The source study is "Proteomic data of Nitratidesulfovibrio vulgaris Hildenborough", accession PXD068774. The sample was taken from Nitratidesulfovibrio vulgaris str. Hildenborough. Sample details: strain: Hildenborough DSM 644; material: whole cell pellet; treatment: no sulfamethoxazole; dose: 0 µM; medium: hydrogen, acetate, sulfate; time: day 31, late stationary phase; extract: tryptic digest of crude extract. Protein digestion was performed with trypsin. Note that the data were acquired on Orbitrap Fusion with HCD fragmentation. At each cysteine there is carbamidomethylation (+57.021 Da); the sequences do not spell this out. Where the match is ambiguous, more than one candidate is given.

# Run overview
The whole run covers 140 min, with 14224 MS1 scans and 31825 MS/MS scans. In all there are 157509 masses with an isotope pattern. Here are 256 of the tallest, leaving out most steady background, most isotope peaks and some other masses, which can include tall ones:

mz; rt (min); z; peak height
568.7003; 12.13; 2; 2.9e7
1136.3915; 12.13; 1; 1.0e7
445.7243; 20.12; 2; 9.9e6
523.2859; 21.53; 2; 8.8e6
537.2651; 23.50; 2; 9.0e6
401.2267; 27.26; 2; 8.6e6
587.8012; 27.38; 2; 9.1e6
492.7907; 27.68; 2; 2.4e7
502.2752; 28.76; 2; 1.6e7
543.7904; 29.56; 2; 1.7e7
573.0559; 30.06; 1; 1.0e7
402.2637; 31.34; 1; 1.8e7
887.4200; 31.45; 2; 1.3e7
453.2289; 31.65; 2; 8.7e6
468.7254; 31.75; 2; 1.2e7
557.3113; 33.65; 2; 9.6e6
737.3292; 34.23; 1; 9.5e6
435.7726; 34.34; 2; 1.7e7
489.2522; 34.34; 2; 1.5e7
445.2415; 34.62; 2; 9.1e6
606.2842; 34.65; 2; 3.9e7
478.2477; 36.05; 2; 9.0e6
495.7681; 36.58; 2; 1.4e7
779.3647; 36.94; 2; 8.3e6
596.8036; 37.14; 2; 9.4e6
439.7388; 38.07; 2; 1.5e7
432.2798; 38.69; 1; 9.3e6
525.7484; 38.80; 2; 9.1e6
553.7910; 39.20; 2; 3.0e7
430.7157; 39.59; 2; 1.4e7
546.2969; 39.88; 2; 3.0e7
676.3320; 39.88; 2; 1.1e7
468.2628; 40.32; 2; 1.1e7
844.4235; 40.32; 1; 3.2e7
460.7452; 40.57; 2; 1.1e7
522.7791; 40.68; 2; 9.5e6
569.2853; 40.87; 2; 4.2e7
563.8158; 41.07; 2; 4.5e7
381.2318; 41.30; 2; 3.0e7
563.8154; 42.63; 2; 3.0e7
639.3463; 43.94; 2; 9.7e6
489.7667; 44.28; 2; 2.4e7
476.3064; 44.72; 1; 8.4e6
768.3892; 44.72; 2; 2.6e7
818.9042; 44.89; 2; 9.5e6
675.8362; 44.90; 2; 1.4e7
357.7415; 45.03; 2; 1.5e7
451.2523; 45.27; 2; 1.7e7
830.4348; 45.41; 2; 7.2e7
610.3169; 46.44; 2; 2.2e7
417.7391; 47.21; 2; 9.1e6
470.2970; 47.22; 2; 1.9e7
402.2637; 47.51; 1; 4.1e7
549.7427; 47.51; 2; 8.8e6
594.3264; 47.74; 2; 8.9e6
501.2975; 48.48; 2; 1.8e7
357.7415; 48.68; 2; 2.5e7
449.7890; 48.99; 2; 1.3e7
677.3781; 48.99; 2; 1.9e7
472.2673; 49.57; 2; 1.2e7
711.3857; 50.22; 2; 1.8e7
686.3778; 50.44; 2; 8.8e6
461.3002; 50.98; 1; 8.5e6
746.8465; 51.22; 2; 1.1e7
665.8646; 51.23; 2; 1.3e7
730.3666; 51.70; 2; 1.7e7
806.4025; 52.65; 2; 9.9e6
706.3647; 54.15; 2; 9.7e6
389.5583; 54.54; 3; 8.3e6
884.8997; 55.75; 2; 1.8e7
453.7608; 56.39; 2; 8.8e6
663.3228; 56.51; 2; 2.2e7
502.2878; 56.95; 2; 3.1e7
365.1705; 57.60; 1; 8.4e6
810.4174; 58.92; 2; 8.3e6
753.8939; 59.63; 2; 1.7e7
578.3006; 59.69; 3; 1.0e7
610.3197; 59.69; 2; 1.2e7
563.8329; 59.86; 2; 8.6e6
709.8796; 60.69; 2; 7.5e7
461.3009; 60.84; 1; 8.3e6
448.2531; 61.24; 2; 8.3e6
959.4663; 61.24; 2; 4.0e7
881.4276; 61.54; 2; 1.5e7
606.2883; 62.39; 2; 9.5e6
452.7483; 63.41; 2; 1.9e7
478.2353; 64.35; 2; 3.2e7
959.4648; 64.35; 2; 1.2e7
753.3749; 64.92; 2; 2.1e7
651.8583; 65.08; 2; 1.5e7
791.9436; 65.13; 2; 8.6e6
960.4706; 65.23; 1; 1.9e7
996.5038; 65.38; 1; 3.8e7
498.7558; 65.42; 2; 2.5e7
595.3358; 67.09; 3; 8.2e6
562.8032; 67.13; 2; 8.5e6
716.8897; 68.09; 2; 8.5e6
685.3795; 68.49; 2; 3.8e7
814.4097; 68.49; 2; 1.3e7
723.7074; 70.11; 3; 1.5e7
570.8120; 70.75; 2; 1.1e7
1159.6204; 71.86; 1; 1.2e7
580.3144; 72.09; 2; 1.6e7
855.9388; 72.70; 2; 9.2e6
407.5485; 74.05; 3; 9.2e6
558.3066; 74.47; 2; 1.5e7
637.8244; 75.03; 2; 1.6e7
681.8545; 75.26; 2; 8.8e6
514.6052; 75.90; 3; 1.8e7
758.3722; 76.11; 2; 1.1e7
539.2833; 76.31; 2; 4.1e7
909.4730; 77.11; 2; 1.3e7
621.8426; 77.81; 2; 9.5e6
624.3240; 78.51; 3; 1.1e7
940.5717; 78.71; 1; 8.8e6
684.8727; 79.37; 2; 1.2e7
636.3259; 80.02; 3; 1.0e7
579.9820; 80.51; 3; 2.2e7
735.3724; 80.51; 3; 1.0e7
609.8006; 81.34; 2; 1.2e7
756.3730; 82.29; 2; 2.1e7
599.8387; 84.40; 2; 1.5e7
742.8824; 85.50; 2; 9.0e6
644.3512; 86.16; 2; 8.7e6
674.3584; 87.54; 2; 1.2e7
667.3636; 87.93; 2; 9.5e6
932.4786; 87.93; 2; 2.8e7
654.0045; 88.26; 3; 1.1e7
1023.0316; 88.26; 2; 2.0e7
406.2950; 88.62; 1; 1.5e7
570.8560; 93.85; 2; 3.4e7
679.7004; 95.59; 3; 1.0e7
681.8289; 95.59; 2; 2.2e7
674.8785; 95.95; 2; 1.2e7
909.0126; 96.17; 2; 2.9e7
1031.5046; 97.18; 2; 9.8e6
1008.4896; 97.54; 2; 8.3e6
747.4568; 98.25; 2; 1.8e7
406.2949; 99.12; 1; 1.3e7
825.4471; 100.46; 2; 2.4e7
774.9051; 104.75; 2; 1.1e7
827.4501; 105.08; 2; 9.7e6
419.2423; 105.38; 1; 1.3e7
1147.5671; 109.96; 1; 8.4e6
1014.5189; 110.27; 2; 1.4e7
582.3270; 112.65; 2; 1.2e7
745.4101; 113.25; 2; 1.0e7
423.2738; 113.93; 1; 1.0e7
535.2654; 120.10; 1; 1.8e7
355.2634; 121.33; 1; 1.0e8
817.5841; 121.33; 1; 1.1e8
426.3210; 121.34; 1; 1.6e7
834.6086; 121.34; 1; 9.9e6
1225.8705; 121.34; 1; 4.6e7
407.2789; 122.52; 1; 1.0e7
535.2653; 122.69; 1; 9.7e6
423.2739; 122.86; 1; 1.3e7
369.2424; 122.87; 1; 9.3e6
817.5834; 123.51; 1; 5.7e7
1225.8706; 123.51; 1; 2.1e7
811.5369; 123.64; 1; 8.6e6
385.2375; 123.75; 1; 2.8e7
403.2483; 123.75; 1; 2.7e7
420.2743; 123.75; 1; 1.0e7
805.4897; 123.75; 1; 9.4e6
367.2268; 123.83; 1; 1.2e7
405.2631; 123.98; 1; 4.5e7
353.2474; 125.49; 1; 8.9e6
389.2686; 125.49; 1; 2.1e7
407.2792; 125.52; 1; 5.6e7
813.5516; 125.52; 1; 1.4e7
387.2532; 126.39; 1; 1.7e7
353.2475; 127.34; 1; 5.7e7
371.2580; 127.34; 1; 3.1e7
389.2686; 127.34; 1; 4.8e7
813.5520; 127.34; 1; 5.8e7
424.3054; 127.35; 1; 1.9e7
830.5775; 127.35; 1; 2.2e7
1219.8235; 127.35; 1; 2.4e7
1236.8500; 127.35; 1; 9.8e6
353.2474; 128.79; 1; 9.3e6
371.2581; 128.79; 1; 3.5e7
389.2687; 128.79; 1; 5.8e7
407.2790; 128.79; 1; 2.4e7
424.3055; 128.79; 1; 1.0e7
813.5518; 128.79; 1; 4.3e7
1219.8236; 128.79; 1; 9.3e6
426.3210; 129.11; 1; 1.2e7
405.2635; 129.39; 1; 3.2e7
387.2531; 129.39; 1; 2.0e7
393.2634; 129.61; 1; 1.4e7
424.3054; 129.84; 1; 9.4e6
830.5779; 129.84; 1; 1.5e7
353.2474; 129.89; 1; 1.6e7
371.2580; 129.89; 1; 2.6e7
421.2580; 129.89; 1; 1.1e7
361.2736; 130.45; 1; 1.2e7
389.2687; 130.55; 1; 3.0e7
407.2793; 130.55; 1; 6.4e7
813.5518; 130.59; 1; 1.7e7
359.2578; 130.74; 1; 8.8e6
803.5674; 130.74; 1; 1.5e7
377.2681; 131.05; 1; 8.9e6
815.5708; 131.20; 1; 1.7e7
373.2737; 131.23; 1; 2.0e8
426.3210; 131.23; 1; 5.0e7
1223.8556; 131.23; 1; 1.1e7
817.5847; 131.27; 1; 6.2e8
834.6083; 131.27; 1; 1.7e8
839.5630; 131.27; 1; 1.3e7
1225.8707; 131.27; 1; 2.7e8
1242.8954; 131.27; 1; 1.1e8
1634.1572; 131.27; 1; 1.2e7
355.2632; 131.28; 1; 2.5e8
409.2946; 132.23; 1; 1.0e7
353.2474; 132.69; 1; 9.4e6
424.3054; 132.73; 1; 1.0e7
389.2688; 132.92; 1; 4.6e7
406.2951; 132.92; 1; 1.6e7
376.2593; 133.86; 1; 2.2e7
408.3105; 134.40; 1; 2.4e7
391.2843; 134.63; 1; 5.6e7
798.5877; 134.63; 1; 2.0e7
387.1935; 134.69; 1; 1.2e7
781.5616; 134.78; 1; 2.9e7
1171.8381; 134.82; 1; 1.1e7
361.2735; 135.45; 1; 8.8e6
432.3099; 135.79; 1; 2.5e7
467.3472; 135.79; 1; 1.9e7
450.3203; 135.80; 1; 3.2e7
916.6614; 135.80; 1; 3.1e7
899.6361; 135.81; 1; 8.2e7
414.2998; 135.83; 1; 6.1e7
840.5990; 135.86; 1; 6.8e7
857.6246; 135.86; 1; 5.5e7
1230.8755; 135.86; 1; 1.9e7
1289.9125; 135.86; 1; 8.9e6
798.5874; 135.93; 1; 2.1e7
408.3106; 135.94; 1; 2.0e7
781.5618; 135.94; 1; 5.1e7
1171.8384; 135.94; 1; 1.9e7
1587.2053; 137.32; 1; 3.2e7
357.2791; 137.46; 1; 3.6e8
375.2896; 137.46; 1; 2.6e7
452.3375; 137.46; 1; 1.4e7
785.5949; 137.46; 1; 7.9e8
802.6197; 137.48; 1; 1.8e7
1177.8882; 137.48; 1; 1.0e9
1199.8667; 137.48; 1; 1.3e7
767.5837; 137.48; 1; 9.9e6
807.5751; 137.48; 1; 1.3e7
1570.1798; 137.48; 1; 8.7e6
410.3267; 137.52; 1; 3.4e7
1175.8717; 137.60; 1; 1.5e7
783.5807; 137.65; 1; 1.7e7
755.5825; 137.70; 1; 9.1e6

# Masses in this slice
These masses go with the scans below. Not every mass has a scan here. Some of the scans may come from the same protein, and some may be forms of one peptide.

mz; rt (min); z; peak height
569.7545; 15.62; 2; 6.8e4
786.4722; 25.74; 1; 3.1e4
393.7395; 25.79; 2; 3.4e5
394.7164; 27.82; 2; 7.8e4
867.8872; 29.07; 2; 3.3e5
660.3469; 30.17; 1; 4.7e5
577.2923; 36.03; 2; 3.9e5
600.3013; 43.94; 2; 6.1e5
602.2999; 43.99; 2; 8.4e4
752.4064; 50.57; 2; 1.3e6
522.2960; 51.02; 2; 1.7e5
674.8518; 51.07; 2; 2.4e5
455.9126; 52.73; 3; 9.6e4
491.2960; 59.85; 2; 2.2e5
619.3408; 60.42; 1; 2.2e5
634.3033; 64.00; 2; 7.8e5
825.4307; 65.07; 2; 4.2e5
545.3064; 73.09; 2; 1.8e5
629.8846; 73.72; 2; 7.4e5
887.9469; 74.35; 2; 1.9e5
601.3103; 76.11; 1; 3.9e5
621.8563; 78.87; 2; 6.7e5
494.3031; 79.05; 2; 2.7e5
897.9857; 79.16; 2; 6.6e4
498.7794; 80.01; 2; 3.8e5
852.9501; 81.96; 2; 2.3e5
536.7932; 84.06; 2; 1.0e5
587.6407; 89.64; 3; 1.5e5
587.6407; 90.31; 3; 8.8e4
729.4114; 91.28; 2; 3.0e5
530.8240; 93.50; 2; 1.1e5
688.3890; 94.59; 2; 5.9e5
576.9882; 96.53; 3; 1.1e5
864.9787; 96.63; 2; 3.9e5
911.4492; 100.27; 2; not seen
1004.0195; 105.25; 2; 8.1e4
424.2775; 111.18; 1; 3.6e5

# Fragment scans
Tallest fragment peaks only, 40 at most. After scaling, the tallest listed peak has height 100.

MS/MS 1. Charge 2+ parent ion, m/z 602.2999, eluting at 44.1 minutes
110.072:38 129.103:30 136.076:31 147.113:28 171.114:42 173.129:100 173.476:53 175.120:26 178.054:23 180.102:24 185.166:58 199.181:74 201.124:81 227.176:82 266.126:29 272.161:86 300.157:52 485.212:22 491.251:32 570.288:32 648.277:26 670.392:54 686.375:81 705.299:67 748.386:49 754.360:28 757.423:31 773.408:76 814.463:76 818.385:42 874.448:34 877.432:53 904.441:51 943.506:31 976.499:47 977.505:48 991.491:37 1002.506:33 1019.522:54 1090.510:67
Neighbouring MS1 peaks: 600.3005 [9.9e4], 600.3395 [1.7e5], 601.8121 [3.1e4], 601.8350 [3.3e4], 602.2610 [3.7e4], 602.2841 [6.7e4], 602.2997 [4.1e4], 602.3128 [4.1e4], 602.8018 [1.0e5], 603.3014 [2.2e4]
Matches:
1. LGEMSPEELAK (99%)
Protein: YcaO domain-containing protein (Dvul_1835, A0A0H3A9J4)
Ion assignments: 272.16 [a3] | 686.38 [y6] | 201.12 [y2-NH3] | 773.41 [y7] | 1090.51 [y10] | 300.16 [b3] | 904.44 [y8] | 171.11 [b2] | 129.10 [y1-H2O] | 147.11 [y1]

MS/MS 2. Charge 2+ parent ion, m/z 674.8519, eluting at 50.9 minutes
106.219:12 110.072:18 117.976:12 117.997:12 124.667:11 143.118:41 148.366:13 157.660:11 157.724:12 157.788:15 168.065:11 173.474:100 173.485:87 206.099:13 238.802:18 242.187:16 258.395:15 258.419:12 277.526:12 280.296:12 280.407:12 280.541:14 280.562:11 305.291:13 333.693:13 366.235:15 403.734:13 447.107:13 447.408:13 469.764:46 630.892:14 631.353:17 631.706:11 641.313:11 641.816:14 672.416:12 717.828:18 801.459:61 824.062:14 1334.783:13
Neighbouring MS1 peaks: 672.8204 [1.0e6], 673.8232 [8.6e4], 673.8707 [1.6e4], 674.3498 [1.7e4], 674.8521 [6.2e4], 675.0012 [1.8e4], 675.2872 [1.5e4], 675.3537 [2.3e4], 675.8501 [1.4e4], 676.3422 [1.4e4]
Matches:
1. (pyro)-QVEAHGLAASNLR (90%)
Protein: Lon protease (lon, Q72CE6)
Ion assignments: 801.46 [y8] | 469.76 [y9(2+)] | 110.07 [Imm-H] | 631.35 [y6]

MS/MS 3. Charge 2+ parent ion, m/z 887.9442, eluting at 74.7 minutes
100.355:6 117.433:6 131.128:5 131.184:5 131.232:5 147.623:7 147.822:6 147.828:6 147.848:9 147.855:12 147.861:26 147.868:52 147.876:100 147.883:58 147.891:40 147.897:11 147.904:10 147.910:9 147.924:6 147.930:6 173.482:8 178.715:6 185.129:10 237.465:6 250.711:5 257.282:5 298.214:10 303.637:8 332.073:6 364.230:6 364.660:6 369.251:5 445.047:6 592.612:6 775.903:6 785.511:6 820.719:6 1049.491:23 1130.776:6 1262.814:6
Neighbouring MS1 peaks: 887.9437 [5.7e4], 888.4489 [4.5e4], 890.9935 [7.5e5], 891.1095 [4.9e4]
Matches:
1. LALALDEPNESDNVFK (90%)
Protein: HesB family selenoprotein (DVU_1382, Q72CA2)
Ion assignments: 1049.49 [y9] | 185.13 [b2] | 298.21 [b3] | 369.25 [b4]

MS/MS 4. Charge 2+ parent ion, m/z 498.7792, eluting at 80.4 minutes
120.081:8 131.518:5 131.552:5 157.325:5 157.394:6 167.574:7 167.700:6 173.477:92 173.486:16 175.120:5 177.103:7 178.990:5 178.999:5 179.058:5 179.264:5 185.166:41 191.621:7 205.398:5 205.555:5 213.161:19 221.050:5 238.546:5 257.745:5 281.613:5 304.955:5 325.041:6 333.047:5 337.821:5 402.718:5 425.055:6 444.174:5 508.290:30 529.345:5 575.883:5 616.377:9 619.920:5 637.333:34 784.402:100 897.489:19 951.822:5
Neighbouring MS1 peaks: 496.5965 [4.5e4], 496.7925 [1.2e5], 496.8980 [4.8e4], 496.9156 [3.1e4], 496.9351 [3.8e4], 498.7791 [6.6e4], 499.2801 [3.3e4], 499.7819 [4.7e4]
Matches:
1. VLFEGLYR (99%)
Protein: Lon protease (lon, Q72CE6)
Ion assignments: 784.40 [y6] | 185.17 [a2] | 637.33 [y5] | 508.29 [y4] | 897.49 [y7] | 213.16 [b2] | 120.08 [Imm-F] | 175.12 [y1]

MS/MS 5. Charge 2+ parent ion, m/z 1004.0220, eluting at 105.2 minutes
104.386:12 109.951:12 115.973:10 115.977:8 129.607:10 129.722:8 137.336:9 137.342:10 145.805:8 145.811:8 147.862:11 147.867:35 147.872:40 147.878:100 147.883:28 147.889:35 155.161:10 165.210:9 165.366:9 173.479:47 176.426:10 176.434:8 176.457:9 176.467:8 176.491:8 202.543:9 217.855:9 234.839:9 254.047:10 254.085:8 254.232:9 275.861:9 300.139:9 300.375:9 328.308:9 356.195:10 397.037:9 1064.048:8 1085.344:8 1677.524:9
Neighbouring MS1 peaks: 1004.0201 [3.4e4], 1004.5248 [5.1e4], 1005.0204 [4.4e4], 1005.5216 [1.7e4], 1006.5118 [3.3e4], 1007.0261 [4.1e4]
Matches: unassigned

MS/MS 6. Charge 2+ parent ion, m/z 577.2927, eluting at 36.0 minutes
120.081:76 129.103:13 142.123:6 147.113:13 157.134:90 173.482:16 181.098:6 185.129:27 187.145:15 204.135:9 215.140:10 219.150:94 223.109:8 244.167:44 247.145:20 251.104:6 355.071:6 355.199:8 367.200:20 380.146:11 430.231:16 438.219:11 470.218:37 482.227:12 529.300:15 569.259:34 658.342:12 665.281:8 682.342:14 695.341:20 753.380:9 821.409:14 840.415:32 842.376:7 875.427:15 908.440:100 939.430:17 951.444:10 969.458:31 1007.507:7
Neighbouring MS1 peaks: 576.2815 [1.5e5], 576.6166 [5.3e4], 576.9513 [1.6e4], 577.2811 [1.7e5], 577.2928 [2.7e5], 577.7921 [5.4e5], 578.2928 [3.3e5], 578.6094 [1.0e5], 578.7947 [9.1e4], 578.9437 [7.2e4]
Matches:
1. AIESAISDYGK (99%)
Protein: Lon protease (lon, Q72CE6)
Ion assignments: 157.13 [a2] | 569.26 [y5] | 840.42 [y8] | 969.46 [y9] | 185.13 [b2] | 367.20 [y3] | 682.34 [y6] | 147.11 [y1] | 129.10 [y1-H2O] | 482.23 [y4] | 951.44 [y9-H2O] | 753.38 [y7] | 204.14 [y2]

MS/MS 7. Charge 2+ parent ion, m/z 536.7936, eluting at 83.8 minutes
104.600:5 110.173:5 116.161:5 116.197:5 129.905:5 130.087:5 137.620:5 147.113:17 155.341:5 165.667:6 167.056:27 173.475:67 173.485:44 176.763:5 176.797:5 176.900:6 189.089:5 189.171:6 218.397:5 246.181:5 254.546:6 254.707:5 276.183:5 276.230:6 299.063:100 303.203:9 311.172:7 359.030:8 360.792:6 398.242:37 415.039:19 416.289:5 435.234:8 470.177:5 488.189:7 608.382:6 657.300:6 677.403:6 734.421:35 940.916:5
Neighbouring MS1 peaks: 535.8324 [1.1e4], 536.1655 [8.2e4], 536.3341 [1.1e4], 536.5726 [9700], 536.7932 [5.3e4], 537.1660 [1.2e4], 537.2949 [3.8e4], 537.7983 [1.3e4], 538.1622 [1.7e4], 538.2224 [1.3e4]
Matches:
1. (pyro)-QNLGNFLGVK (99%)
Protein: Lon protease (lon, Q72CE6)
Ion assignments: 734.42 [y7] | 147.11 [y1] | 303.20 [y3] | 311.17 [a3] | 657.30 [b6] | 677.40 [y6] | 130.09 [y1-NH3] | 416.29 [y4] | 246.18 [y2]

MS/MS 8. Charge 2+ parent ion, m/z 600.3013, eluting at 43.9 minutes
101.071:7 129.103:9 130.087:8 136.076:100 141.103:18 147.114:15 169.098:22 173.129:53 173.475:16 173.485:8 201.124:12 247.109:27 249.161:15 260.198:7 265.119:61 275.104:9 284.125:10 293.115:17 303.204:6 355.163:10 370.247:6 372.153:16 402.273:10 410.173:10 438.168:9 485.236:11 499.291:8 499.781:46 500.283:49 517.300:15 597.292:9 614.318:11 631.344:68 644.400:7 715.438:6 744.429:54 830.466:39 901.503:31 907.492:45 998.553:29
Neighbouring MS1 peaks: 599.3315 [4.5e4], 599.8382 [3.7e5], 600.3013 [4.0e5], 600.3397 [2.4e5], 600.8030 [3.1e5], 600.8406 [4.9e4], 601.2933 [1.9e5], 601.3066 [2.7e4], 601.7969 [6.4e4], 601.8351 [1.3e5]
Matches:
1. EYYLNEQIK (99%)
Protein: Lon protease (lon, Q72CE6)
Ion assignments: 136.08 [Imm-Y] | 631.34 [y5] | 265.12 [a2] | 744.43 [y6] | 907.49 [y7] | 293.12 [b2] | 372.15 [int NEQ] | 517.30 [y4] | 147.11 [y1] | 485.24 [int LNEQ] | 614.32 [y5-NH3] | 438.17 [b3-H2O] | 275.10 [b2-H2O] | 129.10 [y1-H2O] | 130.09 [y1-NH3] | 499.29 [y4-H2O] | 101.07 [Imm-Q] | 260.20 [y2] | 370.25 [y3-H2O]
Probably co-isolated: TVPADALEVGVK [z=2] - 201.12 [b2] | 303.20 [y3] | 402.27 [y4] | 644.40 [y6] | 715.44 [y7] | 830.47 [y8] | 901.50 [y9] | 998.55 [y10]

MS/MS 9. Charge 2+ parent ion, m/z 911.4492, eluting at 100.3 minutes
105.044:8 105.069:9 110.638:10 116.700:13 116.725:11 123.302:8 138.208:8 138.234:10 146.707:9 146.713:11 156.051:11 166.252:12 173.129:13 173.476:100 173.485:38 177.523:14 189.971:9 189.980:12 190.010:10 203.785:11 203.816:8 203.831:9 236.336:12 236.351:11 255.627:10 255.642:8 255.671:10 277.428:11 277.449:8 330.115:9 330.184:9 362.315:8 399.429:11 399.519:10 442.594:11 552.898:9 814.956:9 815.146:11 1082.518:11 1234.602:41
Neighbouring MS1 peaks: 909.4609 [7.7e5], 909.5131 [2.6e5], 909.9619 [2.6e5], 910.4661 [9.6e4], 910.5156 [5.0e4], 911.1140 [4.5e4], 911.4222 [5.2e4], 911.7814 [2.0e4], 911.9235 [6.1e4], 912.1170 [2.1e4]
Matches: unidentified

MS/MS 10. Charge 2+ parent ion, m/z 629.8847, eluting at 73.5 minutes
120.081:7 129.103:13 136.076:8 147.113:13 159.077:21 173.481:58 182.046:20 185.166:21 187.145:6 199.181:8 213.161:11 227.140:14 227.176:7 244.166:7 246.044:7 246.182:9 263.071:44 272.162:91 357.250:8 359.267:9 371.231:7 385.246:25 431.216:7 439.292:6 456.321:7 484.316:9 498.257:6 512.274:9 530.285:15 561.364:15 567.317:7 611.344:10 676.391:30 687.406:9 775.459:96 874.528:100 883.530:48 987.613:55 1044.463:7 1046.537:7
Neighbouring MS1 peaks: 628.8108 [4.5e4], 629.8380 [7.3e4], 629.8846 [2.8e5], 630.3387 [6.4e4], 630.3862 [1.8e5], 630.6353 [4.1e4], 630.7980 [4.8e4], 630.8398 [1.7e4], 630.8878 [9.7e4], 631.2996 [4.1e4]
Matches:
1. TGLLVVDTTLVK (99%)
Protein: Pyruvate ferredoxin oxidoreductase, gamma subunit, putative (DVU_1947, Q72AP5)
Ion assignments: 874.53 [y8] | 775.46 [y7] | 272.16 [b3] | 987.61 [y9] | 676.39 [y6] | 385.25 [b4] | 159.08 [b2] | 185.17 [int LV-CO] | 561.36 [y5] | 147.11 [y1] | 129.10 [y1-H2O] | 213.16 [int LV] | 484.32 [b5] | 246.18 [y2] | 359.27 [y3] | 357.25 [a4] | 199.18 [int LL-CO] | 227.18 [int LL] | 456.32 [a5] | 431.22 [int DTTL] | 244.17 [a3]

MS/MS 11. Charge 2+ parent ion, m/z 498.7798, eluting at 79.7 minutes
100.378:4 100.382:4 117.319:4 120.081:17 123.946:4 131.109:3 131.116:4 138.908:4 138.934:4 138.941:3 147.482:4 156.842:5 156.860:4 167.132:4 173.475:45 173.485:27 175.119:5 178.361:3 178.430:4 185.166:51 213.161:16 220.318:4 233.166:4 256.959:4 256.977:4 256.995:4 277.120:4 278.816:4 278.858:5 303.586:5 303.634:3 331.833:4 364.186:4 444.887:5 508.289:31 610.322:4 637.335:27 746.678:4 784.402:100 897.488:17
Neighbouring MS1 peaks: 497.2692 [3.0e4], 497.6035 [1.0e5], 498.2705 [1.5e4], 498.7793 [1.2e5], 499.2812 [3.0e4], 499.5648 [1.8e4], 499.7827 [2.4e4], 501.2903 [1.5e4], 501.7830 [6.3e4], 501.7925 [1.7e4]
Same precursor as scan 4. Recurring here: that scan's b2, y1, y4, y5, y6 and y7.
Matches:
1. VLFEGLYR (99%)
Protein: Lon protease (lon, Q72CE6)
Ion assignments: 784.40 [y6] | 185.17 [a2] | 508.29 [y4] | 637.34 [y5] | 120.08 [Imm-F] | 897.49 [y7] | 213.16 [b2] | 175.12 [y1] | 277.12 [int FE]

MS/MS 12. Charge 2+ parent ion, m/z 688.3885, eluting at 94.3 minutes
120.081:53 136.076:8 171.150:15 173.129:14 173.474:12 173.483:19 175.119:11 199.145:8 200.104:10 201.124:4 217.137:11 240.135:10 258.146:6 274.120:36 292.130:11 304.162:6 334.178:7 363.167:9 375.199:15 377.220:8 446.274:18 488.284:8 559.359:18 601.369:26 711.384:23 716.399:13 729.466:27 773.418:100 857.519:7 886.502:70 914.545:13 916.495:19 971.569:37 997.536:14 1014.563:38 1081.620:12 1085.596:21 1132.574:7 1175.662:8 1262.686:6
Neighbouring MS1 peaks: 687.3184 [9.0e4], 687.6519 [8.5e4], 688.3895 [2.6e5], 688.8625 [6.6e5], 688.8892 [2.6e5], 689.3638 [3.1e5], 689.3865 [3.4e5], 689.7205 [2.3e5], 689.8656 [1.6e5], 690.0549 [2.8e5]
Matches:
1. LSGFGGQGLITLGR (99%)
Protein: Pyruvate ferredoxin oxidoreductase, gamma subunit, putative (DVU_1947, Q72AP5)
Ion assignments: 120.08 [Imm-F] | 971.57 [y10] | 729.47 [y7] | 446.27 [y4] | 559.36 [y5] | 173.13 [a2] | 914.55 [y9] | 175.12 [y1] | 240.14 [b3-H2O] | 1175.66 [y12] | 857.52 [y8] | 1262.69 [y13] | 258.15 [b3] | 201.12 [b2]
Probably co-isolated: GSFAQLGDLLAER [z=2] - 292.13 [b3] | 304.16 [y2] | 363.17 [b4] | 375.20 [y3] | 488.28 [y4] | 601.37 [y5] | 716.40 [y6] | 773.42 [y7] | 886.50 [y8] | 1014.56 [y9] | 1085.60 [y10]

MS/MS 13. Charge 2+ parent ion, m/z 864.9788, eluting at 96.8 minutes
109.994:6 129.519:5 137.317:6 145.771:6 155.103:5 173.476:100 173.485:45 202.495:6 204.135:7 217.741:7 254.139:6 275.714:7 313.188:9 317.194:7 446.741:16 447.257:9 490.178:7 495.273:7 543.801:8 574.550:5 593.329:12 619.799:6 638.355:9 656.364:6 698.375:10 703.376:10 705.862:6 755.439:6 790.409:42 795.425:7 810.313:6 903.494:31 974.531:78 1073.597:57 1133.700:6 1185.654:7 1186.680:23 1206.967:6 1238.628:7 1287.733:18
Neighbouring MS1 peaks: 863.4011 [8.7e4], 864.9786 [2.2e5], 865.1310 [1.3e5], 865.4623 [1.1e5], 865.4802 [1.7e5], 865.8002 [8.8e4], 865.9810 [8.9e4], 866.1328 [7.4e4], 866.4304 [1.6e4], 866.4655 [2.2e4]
Matches:
1. LAQETLVAISALSDAAR (99%)
Protein: Lon protease (lon, Q72CE6)
Ion assignments: 974.53 [y10] | 1073.60 [y11] | 790.41 [y8] | 903.49 [y9] | 1186.68 [y12] | 1287.73 [y13] | 703.38 [y7] | 638.36 [b6-H2O] | 313.19 [b3] | 317.19 [y3] | 656.36 [b6] | 755.44 [b7]
Probably co-isolated: IPASTVEPPPPVVAGLESEYISGVGK [z=3] - 204.14 [y2] | 447.26 [y5] | 698.38 [b7] | 795.43 [b8] | 1185.65 [b12] | 1238.63 [y12]

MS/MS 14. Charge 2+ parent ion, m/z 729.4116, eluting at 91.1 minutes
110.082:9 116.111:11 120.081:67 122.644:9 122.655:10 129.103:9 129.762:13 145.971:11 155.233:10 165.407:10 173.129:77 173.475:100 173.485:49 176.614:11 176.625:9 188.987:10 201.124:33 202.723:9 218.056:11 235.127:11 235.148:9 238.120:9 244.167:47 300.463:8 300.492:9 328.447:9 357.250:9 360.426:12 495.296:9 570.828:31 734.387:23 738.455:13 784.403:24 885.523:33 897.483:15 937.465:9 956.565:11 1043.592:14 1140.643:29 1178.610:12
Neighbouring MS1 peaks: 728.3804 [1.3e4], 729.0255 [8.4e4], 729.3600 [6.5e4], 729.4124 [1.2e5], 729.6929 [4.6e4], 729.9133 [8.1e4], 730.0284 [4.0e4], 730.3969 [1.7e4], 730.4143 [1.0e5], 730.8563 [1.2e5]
Matches:
1. LGFPSAFGPQVIPK (99%)
Protein: Riboflavin synthase (ribE, Q72CT3)
Ion assignments: 120.08 [Imm-F] | 244.17 [y2] | 885.52 [y8] | 570.83 [y11(2+)] | 1140.64 [y11] | 1043.59 [y10] | 738.46 [y7] | 956.57 [y9] | 129.10 [y1-H2O] | 357.25 [y3]

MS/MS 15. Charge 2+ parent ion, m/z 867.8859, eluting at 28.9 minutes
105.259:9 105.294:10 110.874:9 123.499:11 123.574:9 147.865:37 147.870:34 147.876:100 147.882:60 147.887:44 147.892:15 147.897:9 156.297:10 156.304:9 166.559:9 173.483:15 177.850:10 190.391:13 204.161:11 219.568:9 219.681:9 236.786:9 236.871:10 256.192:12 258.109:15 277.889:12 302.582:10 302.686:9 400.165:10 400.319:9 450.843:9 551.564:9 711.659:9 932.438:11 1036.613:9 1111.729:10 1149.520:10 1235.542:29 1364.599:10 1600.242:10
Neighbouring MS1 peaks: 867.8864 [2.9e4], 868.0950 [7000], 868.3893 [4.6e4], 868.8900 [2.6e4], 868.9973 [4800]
Matches:
1. IEQESSEDDDEALVR (60%)
Protein: Lon protease (lon, Q72CE6), if the peptide is right
Ion assignments: 1235.54 [y11] | 932.44 [y8] | 1364.60 [y12]

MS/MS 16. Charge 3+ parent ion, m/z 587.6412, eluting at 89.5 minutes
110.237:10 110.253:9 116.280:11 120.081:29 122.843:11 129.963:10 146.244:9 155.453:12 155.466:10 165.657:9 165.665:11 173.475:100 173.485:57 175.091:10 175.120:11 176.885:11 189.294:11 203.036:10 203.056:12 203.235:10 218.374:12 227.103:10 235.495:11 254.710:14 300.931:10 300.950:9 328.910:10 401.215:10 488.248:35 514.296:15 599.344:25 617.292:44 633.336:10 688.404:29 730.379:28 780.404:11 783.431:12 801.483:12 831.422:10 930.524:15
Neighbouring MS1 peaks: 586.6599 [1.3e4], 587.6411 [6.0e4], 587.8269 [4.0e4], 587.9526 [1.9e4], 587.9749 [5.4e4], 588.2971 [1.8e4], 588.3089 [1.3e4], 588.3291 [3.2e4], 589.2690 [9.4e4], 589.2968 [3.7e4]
Matches:
1. KLEDLPSFTLESPER (99%)
Protein: YcaO domain-containing protein (Dvul_1835, A0A0H3A9J4)
Ion assignments: 617.29 [y5] | 488.25 [y4] | 120.08 [Imm-F] | 730.38 [y6] | 599.34 [b5] | 783.43 [b7] | 175.12 [y1] | 401.22 [y3] | 831.42 [y7]

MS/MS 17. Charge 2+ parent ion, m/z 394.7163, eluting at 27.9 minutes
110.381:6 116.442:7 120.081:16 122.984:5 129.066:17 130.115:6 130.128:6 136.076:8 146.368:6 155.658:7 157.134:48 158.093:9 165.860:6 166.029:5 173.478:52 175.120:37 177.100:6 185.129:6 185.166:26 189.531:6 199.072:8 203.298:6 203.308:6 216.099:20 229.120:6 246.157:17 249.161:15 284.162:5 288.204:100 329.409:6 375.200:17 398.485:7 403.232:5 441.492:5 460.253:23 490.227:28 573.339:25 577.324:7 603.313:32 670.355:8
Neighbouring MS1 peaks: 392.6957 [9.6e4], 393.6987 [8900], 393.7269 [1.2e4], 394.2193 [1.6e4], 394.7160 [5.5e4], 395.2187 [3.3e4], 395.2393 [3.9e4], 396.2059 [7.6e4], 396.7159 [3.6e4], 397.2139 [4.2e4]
Matches:
1. TNLGDLR (95%)
Protein: Riboflavin synthase (ribE, Q72CT3)
Ion assignments: 288.20 [y2] | 175.12 [y1] | 573.34 [y5] | 460.25 [y4] | 216.10 [b2] | 158.09 [y1-NH3] | 670.36 [y6-NH3] | 199.07 [b2-NH3] | 403.23 [y3]

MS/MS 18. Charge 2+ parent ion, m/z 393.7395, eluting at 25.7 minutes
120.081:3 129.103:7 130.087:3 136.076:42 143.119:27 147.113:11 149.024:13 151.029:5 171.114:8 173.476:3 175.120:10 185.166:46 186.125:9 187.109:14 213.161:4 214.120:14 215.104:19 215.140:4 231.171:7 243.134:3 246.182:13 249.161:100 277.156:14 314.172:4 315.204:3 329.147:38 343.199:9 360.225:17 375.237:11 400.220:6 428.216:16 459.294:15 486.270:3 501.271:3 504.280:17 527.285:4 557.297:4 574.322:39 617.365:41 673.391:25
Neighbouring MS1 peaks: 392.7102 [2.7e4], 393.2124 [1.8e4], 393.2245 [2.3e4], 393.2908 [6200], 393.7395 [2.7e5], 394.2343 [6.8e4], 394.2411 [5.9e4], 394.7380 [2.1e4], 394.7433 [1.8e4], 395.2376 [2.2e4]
Matches:
1. IVDVNVK (99%)
Protein: Pyruvate ferredoxin oxidoreductase, gamma subunit, putative (DVU_1947, Q72AP5)
Ion assignments: 185.17 [a2] | 574.32 [y5] | 329.15 [int DVN] | 673.39 [y6] | 360.23 [y3] | 428.22 [int VDVN] | 459.29 [y4] | 246.18 [y2] | 147.11 [y1] | 343.20 [y3-NH3] | 129.10 [y1-H2O] | 213.16 [b2] | 314.17 [int VDV] | 557.30 [y5-NH3] | 130.09 [y1-NH3]

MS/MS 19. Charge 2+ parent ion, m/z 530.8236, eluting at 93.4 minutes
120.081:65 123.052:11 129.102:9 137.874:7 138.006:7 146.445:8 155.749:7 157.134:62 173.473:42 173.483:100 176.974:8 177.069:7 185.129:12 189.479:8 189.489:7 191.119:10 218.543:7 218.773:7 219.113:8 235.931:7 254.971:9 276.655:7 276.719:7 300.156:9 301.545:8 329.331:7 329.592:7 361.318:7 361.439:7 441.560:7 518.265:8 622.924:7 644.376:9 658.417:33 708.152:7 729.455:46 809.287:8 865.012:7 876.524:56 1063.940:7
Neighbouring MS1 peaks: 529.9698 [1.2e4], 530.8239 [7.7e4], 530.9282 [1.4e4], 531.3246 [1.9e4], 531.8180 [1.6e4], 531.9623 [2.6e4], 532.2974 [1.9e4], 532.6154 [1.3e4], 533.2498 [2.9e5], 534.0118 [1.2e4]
Matches:
1. ALFALDAIVK (90%)
Protein: Riboflavin synthase (ribE, Q72CT3)
Ion assignments: 120.08 [Imm-F] | 157.13 [a2] | 876.52 [y8] | 729.46 [y7] | 658.42 [y6] | 185.13 [b2] | 191.12 [int FA-CO] | 300.16 [int ALD] | 129.10 [y1-H2O] | 219.11 [int FA]

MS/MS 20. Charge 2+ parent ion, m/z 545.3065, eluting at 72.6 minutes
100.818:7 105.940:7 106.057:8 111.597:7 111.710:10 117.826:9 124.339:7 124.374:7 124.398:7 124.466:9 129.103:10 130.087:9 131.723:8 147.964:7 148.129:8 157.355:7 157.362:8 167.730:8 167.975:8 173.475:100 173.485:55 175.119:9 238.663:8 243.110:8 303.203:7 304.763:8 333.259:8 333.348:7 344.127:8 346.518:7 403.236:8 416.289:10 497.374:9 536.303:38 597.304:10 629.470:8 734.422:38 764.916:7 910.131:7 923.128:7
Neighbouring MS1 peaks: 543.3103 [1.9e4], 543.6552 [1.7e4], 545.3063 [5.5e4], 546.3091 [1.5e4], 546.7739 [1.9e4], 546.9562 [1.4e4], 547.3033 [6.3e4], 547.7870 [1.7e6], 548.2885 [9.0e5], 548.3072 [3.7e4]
Against scan 7, the neutral mass is about 17.03 Da heavier. Shared peaks include scan 7's y3, y4 and y7.
Matches:
1. QNLGNFLGVK (90%)
Protein: Lon protease (lon, Q72CE6)
Ion assignments: 734.42 [y7] | 536.30 [p-H2O(2+)] | 416.29 [y4] | 129.10 [y1-H2O] | 130.09 [y1-NH3] | 243.11 [b2] | 303.20 [y3]

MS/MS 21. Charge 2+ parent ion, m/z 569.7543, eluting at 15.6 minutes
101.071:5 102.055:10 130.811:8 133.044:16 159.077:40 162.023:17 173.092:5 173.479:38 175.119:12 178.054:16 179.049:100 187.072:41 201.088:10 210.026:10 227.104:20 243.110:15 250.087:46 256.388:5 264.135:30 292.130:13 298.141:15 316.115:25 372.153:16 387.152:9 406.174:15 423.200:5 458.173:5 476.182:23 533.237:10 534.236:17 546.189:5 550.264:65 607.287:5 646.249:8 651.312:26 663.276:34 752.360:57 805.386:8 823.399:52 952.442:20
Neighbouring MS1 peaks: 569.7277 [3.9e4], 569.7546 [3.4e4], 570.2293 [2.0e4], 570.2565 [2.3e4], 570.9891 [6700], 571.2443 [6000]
Matches:
1. DAEATTPYDR (99%)
Protein: YcaO domain-containing protein (Dvul_1835, A0A0H3A9J4)
Ion assignments: 550.26 [y4] | 752.36 [y6] | 823.40 [y7] | 187.07 [b2] | 159.08 [a2] | 651.31 [y5] | 316.12 [b3] | 952.44 [y8] | 175.12 [y1] | 102.06 [Imm-E] | 533.24 [y4-NH3] | 201.09 [int AE] | 387.15 [b4] | 805.39 [y7-H2O] | 173.09 [int AT]

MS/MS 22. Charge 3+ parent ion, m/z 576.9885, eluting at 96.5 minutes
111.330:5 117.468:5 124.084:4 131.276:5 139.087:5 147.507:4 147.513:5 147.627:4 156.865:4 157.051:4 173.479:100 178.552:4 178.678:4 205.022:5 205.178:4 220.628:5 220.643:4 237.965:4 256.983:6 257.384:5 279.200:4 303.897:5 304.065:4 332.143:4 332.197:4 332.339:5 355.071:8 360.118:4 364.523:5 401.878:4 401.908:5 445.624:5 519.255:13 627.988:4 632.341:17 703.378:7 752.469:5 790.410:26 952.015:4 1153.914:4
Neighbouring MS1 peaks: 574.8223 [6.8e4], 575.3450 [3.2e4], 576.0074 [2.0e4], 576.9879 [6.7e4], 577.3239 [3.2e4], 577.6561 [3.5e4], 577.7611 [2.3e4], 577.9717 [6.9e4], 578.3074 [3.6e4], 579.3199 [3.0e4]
Matches:
1. LAQETLVAISALSDAAR (90%)
Protein: Lon protease (lon, Q72CE6)
Ion assignments: 790.41 [y8] | 632.34 [y6] | 519.26 [y5] | 703.38 [y7]

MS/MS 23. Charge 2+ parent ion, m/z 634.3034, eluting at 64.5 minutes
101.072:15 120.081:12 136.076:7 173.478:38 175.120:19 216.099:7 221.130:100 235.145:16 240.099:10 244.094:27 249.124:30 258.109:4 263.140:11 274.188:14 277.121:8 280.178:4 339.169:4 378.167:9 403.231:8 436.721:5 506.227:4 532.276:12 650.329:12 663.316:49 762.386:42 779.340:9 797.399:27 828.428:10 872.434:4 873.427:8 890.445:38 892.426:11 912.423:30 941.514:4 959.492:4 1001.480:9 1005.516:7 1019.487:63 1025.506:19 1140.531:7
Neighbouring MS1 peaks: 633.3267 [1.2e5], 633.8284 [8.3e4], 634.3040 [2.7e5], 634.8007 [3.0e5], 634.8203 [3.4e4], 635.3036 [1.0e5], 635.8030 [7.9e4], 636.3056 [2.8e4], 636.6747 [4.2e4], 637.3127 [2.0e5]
Matches:
1. TFEQVMEEVR (99%)
Protein: pyruvate carboxylase (Dvul_1328, A0A0H3A7S6)
Ion assignments: 221.13 [a2] | 1019.49 [y8] | 663.32 [y5] | 762.39 [y6] | 890.45 [y7] | 249.12 [b2] | 175.12 [y1] | 101.07 [Imm-Q] | 274.19 [y2] | 120.08 [Imm-F] | 532.28 [y4] | 240.10 [int EQ-H2O] | 1001.48 [y8-H2O] | 378.17 [b3] | 403.23 [y3] | 277.12 [int FE] | 436.72 [y7-H2O(2+)] | 506.23 [b4] | 258.11 [int EQ] | 872.43 [y7-H2O]

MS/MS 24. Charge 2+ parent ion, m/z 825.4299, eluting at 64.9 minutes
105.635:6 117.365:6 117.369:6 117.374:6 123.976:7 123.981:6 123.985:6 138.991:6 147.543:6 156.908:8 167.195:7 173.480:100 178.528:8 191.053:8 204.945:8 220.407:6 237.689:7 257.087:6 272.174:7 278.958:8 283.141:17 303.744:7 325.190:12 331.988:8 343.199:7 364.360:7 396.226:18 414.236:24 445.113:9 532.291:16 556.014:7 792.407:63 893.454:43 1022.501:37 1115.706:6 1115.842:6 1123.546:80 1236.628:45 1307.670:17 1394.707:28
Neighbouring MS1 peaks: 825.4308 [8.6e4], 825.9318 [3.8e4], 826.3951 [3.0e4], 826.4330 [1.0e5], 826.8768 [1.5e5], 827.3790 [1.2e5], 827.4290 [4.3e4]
Matches:
1. AAISALTETPYPYPR (99%)
Protein: YcaO domain-containing protein (Dvul_1835, A0A0H3A9J4)
Ion assignments: 1123.55 [y9] | 792.41 [y6] | 1236.63 [y10] | 893.45 [y7] | 1022.50 [y8] | 1394.71 [y12] | 414.24 [b5] | 396.23 [b5-H2O] | 1307.67 [y11] | 532.29 [y4] | 325.19 [b4-H2O] | 272.17 [y2] | 343.20 [b4]

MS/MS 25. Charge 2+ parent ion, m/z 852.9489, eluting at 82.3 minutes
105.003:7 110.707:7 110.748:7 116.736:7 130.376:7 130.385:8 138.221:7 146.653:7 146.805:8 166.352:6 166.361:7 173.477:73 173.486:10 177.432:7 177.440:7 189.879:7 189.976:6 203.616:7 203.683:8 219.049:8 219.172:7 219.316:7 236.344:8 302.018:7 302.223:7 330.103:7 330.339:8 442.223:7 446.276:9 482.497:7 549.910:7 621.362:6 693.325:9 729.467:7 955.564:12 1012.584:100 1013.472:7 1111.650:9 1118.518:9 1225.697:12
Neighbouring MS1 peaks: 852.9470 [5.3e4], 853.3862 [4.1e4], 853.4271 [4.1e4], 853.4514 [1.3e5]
Matches:
1. ASSYANVGPEGILGLTR (90%)
Protein: YcaO domain-containing protein (Dvul_1835, A0A0H3A9J4)
Ion assignments: 1012.58 [y10] | 955.56 [y9] | 1225.70 [y12] | 446.28 [y4] | 1111.65 [y11] | 693.33 [b7] | 729.47 [y7]

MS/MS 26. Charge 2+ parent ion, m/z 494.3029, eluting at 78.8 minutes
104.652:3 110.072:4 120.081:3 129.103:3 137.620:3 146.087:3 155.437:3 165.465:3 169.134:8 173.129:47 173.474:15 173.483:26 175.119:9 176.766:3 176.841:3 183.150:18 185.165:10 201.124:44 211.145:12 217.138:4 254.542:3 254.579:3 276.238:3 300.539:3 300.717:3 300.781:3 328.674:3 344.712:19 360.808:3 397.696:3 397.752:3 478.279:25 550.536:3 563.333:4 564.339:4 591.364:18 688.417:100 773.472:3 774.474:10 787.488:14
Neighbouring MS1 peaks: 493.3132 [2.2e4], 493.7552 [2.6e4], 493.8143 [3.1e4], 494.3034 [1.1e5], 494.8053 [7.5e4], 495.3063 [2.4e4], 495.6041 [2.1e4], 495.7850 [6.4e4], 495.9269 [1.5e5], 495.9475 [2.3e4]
Matches:
1. SIVPLFVGR (99%)
Protein: Lon protease (lon, Q72CE6)
Ion assignments: 688.42 [y6] | 173.13 [a2] | 201.12 [b2] | 478.28 [y4] | 344.71 [y6(2+)] | 183.15 [int PL-CO] | 591.36 [y5] | 787.49 [y7] | 211.15 [int PL] | 175.12 [y1] | 120.08 [Imm-F]

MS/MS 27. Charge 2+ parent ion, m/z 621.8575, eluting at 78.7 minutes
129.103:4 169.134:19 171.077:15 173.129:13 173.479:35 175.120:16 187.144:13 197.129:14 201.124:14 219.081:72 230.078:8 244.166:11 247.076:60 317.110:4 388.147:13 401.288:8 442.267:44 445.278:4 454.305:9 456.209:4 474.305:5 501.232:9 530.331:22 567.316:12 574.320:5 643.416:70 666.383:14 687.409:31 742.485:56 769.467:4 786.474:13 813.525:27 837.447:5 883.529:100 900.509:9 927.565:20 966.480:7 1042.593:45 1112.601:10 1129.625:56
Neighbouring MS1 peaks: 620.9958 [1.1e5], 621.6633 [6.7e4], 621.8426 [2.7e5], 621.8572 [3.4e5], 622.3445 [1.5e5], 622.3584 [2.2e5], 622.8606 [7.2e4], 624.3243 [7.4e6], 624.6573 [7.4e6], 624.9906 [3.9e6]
Matches:
1. ISDNAVLEIIR (99%)
Protein: Lon protease (lon, Q72CE6)
Ion assignments: 643.42 [y5] | 742.49 [y6] | 1129.63 [y10] | 1042.59 [y9] | 813.53 [y7] | 530.33 [y4] | 927.57 [y8] | 175.12 [y1] | 201.12 [b2] | 173.13 [a2] | 388.15 [int SDNA] | 1112.60 [y10-NH3] | 501.23 [b5] | 401.29 [y3] | 230.08 [int DN] | 317.11 [int SDN]

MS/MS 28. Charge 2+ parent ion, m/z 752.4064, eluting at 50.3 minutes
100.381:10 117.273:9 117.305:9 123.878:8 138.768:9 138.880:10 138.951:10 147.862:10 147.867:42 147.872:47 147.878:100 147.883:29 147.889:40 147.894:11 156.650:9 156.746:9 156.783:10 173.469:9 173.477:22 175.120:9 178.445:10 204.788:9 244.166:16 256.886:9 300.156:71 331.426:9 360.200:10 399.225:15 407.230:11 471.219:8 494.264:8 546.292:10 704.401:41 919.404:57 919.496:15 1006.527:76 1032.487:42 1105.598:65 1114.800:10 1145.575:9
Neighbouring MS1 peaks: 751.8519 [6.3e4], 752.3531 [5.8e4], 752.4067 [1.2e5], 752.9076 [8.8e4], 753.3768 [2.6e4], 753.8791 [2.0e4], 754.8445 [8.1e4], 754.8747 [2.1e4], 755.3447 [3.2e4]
Matches:
1. ADLVVSSQPISYPK (99%)
Protein: Pyruvate ferredoxin oxidoreductase, gamma subunit, putative (DVU_1947, Q72AP5)
Ion assignments: 1006.53 [y9] | 300.16 [b3] | 1105.60 [y10] | 704.40 [y6] | 244.17 [y2] | 399.23 [b4] | 919.50 [y8] | 407.23 [y3] | 494.26 [y4]
Probably co-isolated: ADGNLLEEDELER [z=2] - 175.12 [y1] | 471.22 [b5] | 546.29 [y4] | 919.40 [y7] | 1032.49 [y8] | 1145.58 [y9]

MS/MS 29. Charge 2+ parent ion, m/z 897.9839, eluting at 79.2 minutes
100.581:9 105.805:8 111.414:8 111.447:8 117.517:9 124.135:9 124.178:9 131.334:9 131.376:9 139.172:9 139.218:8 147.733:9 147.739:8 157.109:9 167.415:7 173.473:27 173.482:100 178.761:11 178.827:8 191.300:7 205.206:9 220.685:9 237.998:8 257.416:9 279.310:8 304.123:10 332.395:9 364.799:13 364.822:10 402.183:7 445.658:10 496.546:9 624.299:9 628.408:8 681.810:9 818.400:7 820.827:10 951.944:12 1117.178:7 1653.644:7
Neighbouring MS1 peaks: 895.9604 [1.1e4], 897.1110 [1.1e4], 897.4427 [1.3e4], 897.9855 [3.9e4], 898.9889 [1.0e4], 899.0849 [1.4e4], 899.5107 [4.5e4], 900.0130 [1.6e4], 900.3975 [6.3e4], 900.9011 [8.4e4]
Matches:
1. VTLPLEPINPPPPPQEG (60%)
Protein: histidine kinase (Dvul_2729, A0A0H3ABE3), if the peptide is right
Ion assignments: 624.30 [y6] | 818.40 [y8]

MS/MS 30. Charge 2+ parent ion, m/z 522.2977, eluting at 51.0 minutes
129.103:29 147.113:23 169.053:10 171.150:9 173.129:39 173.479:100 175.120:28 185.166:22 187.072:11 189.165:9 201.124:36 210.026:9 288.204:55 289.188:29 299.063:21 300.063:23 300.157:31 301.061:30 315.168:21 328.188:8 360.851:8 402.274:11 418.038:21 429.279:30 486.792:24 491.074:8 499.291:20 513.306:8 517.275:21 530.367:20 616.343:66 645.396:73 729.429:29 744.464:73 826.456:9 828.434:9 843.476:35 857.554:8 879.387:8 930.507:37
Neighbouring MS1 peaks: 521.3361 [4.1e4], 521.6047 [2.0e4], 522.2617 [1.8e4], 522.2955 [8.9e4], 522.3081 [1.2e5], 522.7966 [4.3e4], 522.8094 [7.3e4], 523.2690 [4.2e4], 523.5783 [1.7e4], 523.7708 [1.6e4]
Matches:
1. LSNIVNDLR (98%)
Protein: histidine kinase (Dvul_2729, A0A0H3ABE3)
Ion assignments: 616.34 [y5] | 288.20 [y2] | 173.13 [a2] | 930.51 [y8] | 201.12 [b2] | 843.48 [y7] | 729.43 [y6] | 175.12 [y1] | 517.28 [y4] | 315.17 [b3]
Probably co-isolated: ADLVDKIAAK [z=2] - 147.11 [y1] | 187.07 [b2] | 289.19 [y3] | 300.16 [b3] | 402.27 [y4] | 530.37 [y5] | 645.40 [y6] | 744.46 [y7] | 857.55 [y8]

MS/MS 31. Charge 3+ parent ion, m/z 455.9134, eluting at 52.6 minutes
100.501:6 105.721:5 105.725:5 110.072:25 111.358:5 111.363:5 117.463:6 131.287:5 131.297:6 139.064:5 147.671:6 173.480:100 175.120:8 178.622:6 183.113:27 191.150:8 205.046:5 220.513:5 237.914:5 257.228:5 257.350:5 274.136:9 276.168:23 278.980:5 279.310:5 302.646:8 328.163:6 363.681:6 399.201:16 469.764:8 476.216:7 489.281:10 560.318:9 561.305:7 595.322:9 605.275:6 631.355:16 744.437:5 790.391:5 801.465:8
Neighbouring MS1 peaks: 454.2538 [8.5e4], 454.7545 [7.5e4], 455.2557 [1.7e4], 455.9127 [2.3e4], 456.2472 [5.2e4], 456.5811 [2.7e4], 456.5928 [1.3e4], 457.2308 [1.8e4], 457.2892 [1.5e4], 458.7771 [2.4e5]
Against scan 2, this peptide measures about 17.03 Da heavier. The peaks in common include that scan's y6, y8 and y9(2+).
Matches:
1. QVEAHGLAASNLR (99%)
Protein: Lon protease (lon, Q72CE6)
Ion assignments: 110.07 [Imm-H] | 631.36 [y6] | 489.28 [y4] | 274.14 [b5-H2O(2+)] | 560.32 [y5] | 175.12 [y1] | 801.47 [y8] | 302.65 [b6-H2O(2+)] | 469.76 [y9(2+)] | 605.28 [b6-NH3] | 744.44 [y7]

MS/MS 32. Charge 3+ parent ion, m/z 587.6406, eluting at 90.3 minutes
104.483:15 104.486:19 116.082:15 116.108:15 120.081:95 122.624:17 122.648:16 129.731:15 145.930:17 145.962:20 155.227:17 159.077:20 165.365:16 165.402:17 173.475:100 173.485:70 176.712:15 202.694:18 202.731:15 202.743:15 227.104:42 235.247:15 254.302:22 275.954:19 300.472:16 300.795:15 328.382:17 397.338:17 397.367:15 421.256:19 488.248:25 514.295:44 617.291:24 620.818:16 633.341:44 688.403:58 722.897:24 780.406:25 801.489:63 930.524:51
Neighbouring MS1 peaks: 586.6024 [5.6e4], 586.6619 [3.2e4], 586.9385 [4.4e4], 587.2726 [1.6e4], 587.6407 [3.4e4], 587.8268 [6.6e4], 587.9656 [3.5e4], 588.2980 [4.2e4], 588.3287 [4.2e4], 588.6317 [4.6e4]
Matches:
1. KLEDLPSFTLESPER (60%)
Protein: YcaO domain-containing protein (Dvul_1835, A0A0H3A9J4), if the peptide is right
Ion assignments: 120.08 [Imm-F] | 488.25 [y4] | 617.29 [y5]

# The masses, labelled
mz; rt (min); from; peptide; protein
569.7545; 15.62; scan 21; DAEATTPYDR; YcaO domain-containing protein (A0A0H3A9J4)
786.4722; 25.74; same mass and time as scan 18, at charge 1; IVDVNVK; Pyruvate ferredoxin oxidoreductase, gamma subunit, putative (Q72AP5)
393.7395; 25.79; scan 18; IVDVNVK; Pyruvate ferredoxin oxidoreductase, gamma subunit, putative (Q72AP5)
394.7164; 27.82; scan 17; TNLGDLR; ribE
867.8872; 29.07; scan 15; IEQESSEDDDEALVR (uncertain); lon, if the peptide is right
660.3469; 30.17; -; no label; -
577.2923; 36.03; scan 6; AIESAISDYGK; lon
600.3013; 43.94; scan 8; EYYLNEQIK; lon
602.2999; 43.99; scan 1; LGEMSPEELAK; YcaO domain-containing protein (A0A0H3A9J4)
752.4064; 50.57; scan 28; ADLVVSSQPISYPK; Pyruvate ferredoxin oxidoreductase, gamma subunit, putative (Q72AP5)
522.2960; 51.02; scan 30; LSNIVNDLR; histidine kinase (A0A0H3ABE3)
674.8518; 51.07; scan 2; (pyro)-QVEAHGLAASNLR; lon
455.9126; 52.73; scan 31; QVEAHGLAASNLR; lon
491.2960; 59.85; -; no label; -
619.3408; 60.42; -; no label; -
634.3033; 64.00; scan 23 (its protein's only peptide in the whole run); TFEQVMEEVR; pyruvate carboxylase (A0A0H3A7S6) (rests on one peptide)
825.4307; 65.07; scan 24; AAISALTETPYPYPR; YcaO domain-containing protein (A0A0H3A9J4)
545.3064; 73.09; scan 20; QNLGNFLGVK; lon
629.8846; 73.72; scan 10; TGLLVVDTTLVK; Pyruvate ferredoxin oxidoreductase, gamma subunit, putative (Q72AP5)
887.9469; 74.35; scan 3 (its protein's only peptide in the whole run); LALALDEPNESDNVFK; HesB family selenoprotein (Q72CA2) (rests on one peptide)
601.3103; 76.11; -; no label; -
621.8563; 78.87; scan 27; ISDNAVLEIIR; lon
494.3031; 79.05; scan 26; SIVPLFVGR; lon
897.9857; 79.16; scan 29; VTLPLEPINPPPPPQEG (uncertain); histidine kinase (A0A0H3ABE3), if the peptide is right
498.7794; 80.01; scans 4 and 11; VLFEGLYR; lon
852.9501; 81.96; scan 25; ASSYANVGPEGILGLTR; YcaO domain-containing protein (A0A0H3A9J4)
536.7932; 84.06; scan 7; (pyro)-QNLGNFLGVK; lon
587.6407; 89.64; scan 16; KLEDLPSFTLESPER; YcaO domain-containing protein (A0A0H3A9J4)
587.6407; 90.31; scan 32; KLEDLPSFTLESPER (uncertain); YcaO domain-containing protein (A0A0H3A9J4), if the peptide is right
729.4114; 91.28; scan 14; LGFPSAFGPQVIPK; ribE
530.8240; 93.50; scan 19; ALFALDAIVK; ribE
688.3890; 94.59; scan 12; LSGFGGQGLITLGR; Pyruvate ferredoxin oxidoreductase, gamma subunit, putative (Q72AP5)
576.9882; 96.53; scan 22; LAQETLVAISALSDAAR; lon
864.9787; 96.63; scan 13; LAQETLVAISALSDAAR; lon
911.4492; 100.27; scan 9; no label; -
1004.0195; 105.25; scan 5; no label; -
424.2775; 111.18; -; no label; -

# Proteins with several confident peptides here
- Scans 1, 16, 21, 24 and 25: 5 peptides of YcaO domain-containing protein (Dvul_1835, A0A0H3A9J4). These scans cover residues 61-71, 287-303, 403-412, 477-491 and 506-520 of its 585 residues. Scan 32 may belong here too.
- Scans 2, 4, 6, 7, 8, 11, 13, 20, 22, 26, 27 and 31: 8 peptides of Lon protease (lon, Q72CE6). These scans cover residues 32-40, 46-56, 98-105, 160-176, 239-247, 523-546 and 587-596 of its 821 residues. Scan 15 may belong here too.
- Scans 10, 12, 18 and 28: 4 peptides of Pyruvate ferredoxin oxidoreductase, gamma subunit, putative (DVU_1947, Q72AP5). These scans cover residues 14-27, 58-71, 96-107 and 165-171 of its 207 residues.
- Scans 14, 17 and 19: 3 peptides of Riboflavin synthase (ribE, Q72CT3). These scans cover residues 28-37, 70-76 and 122-135 of its 220 residues.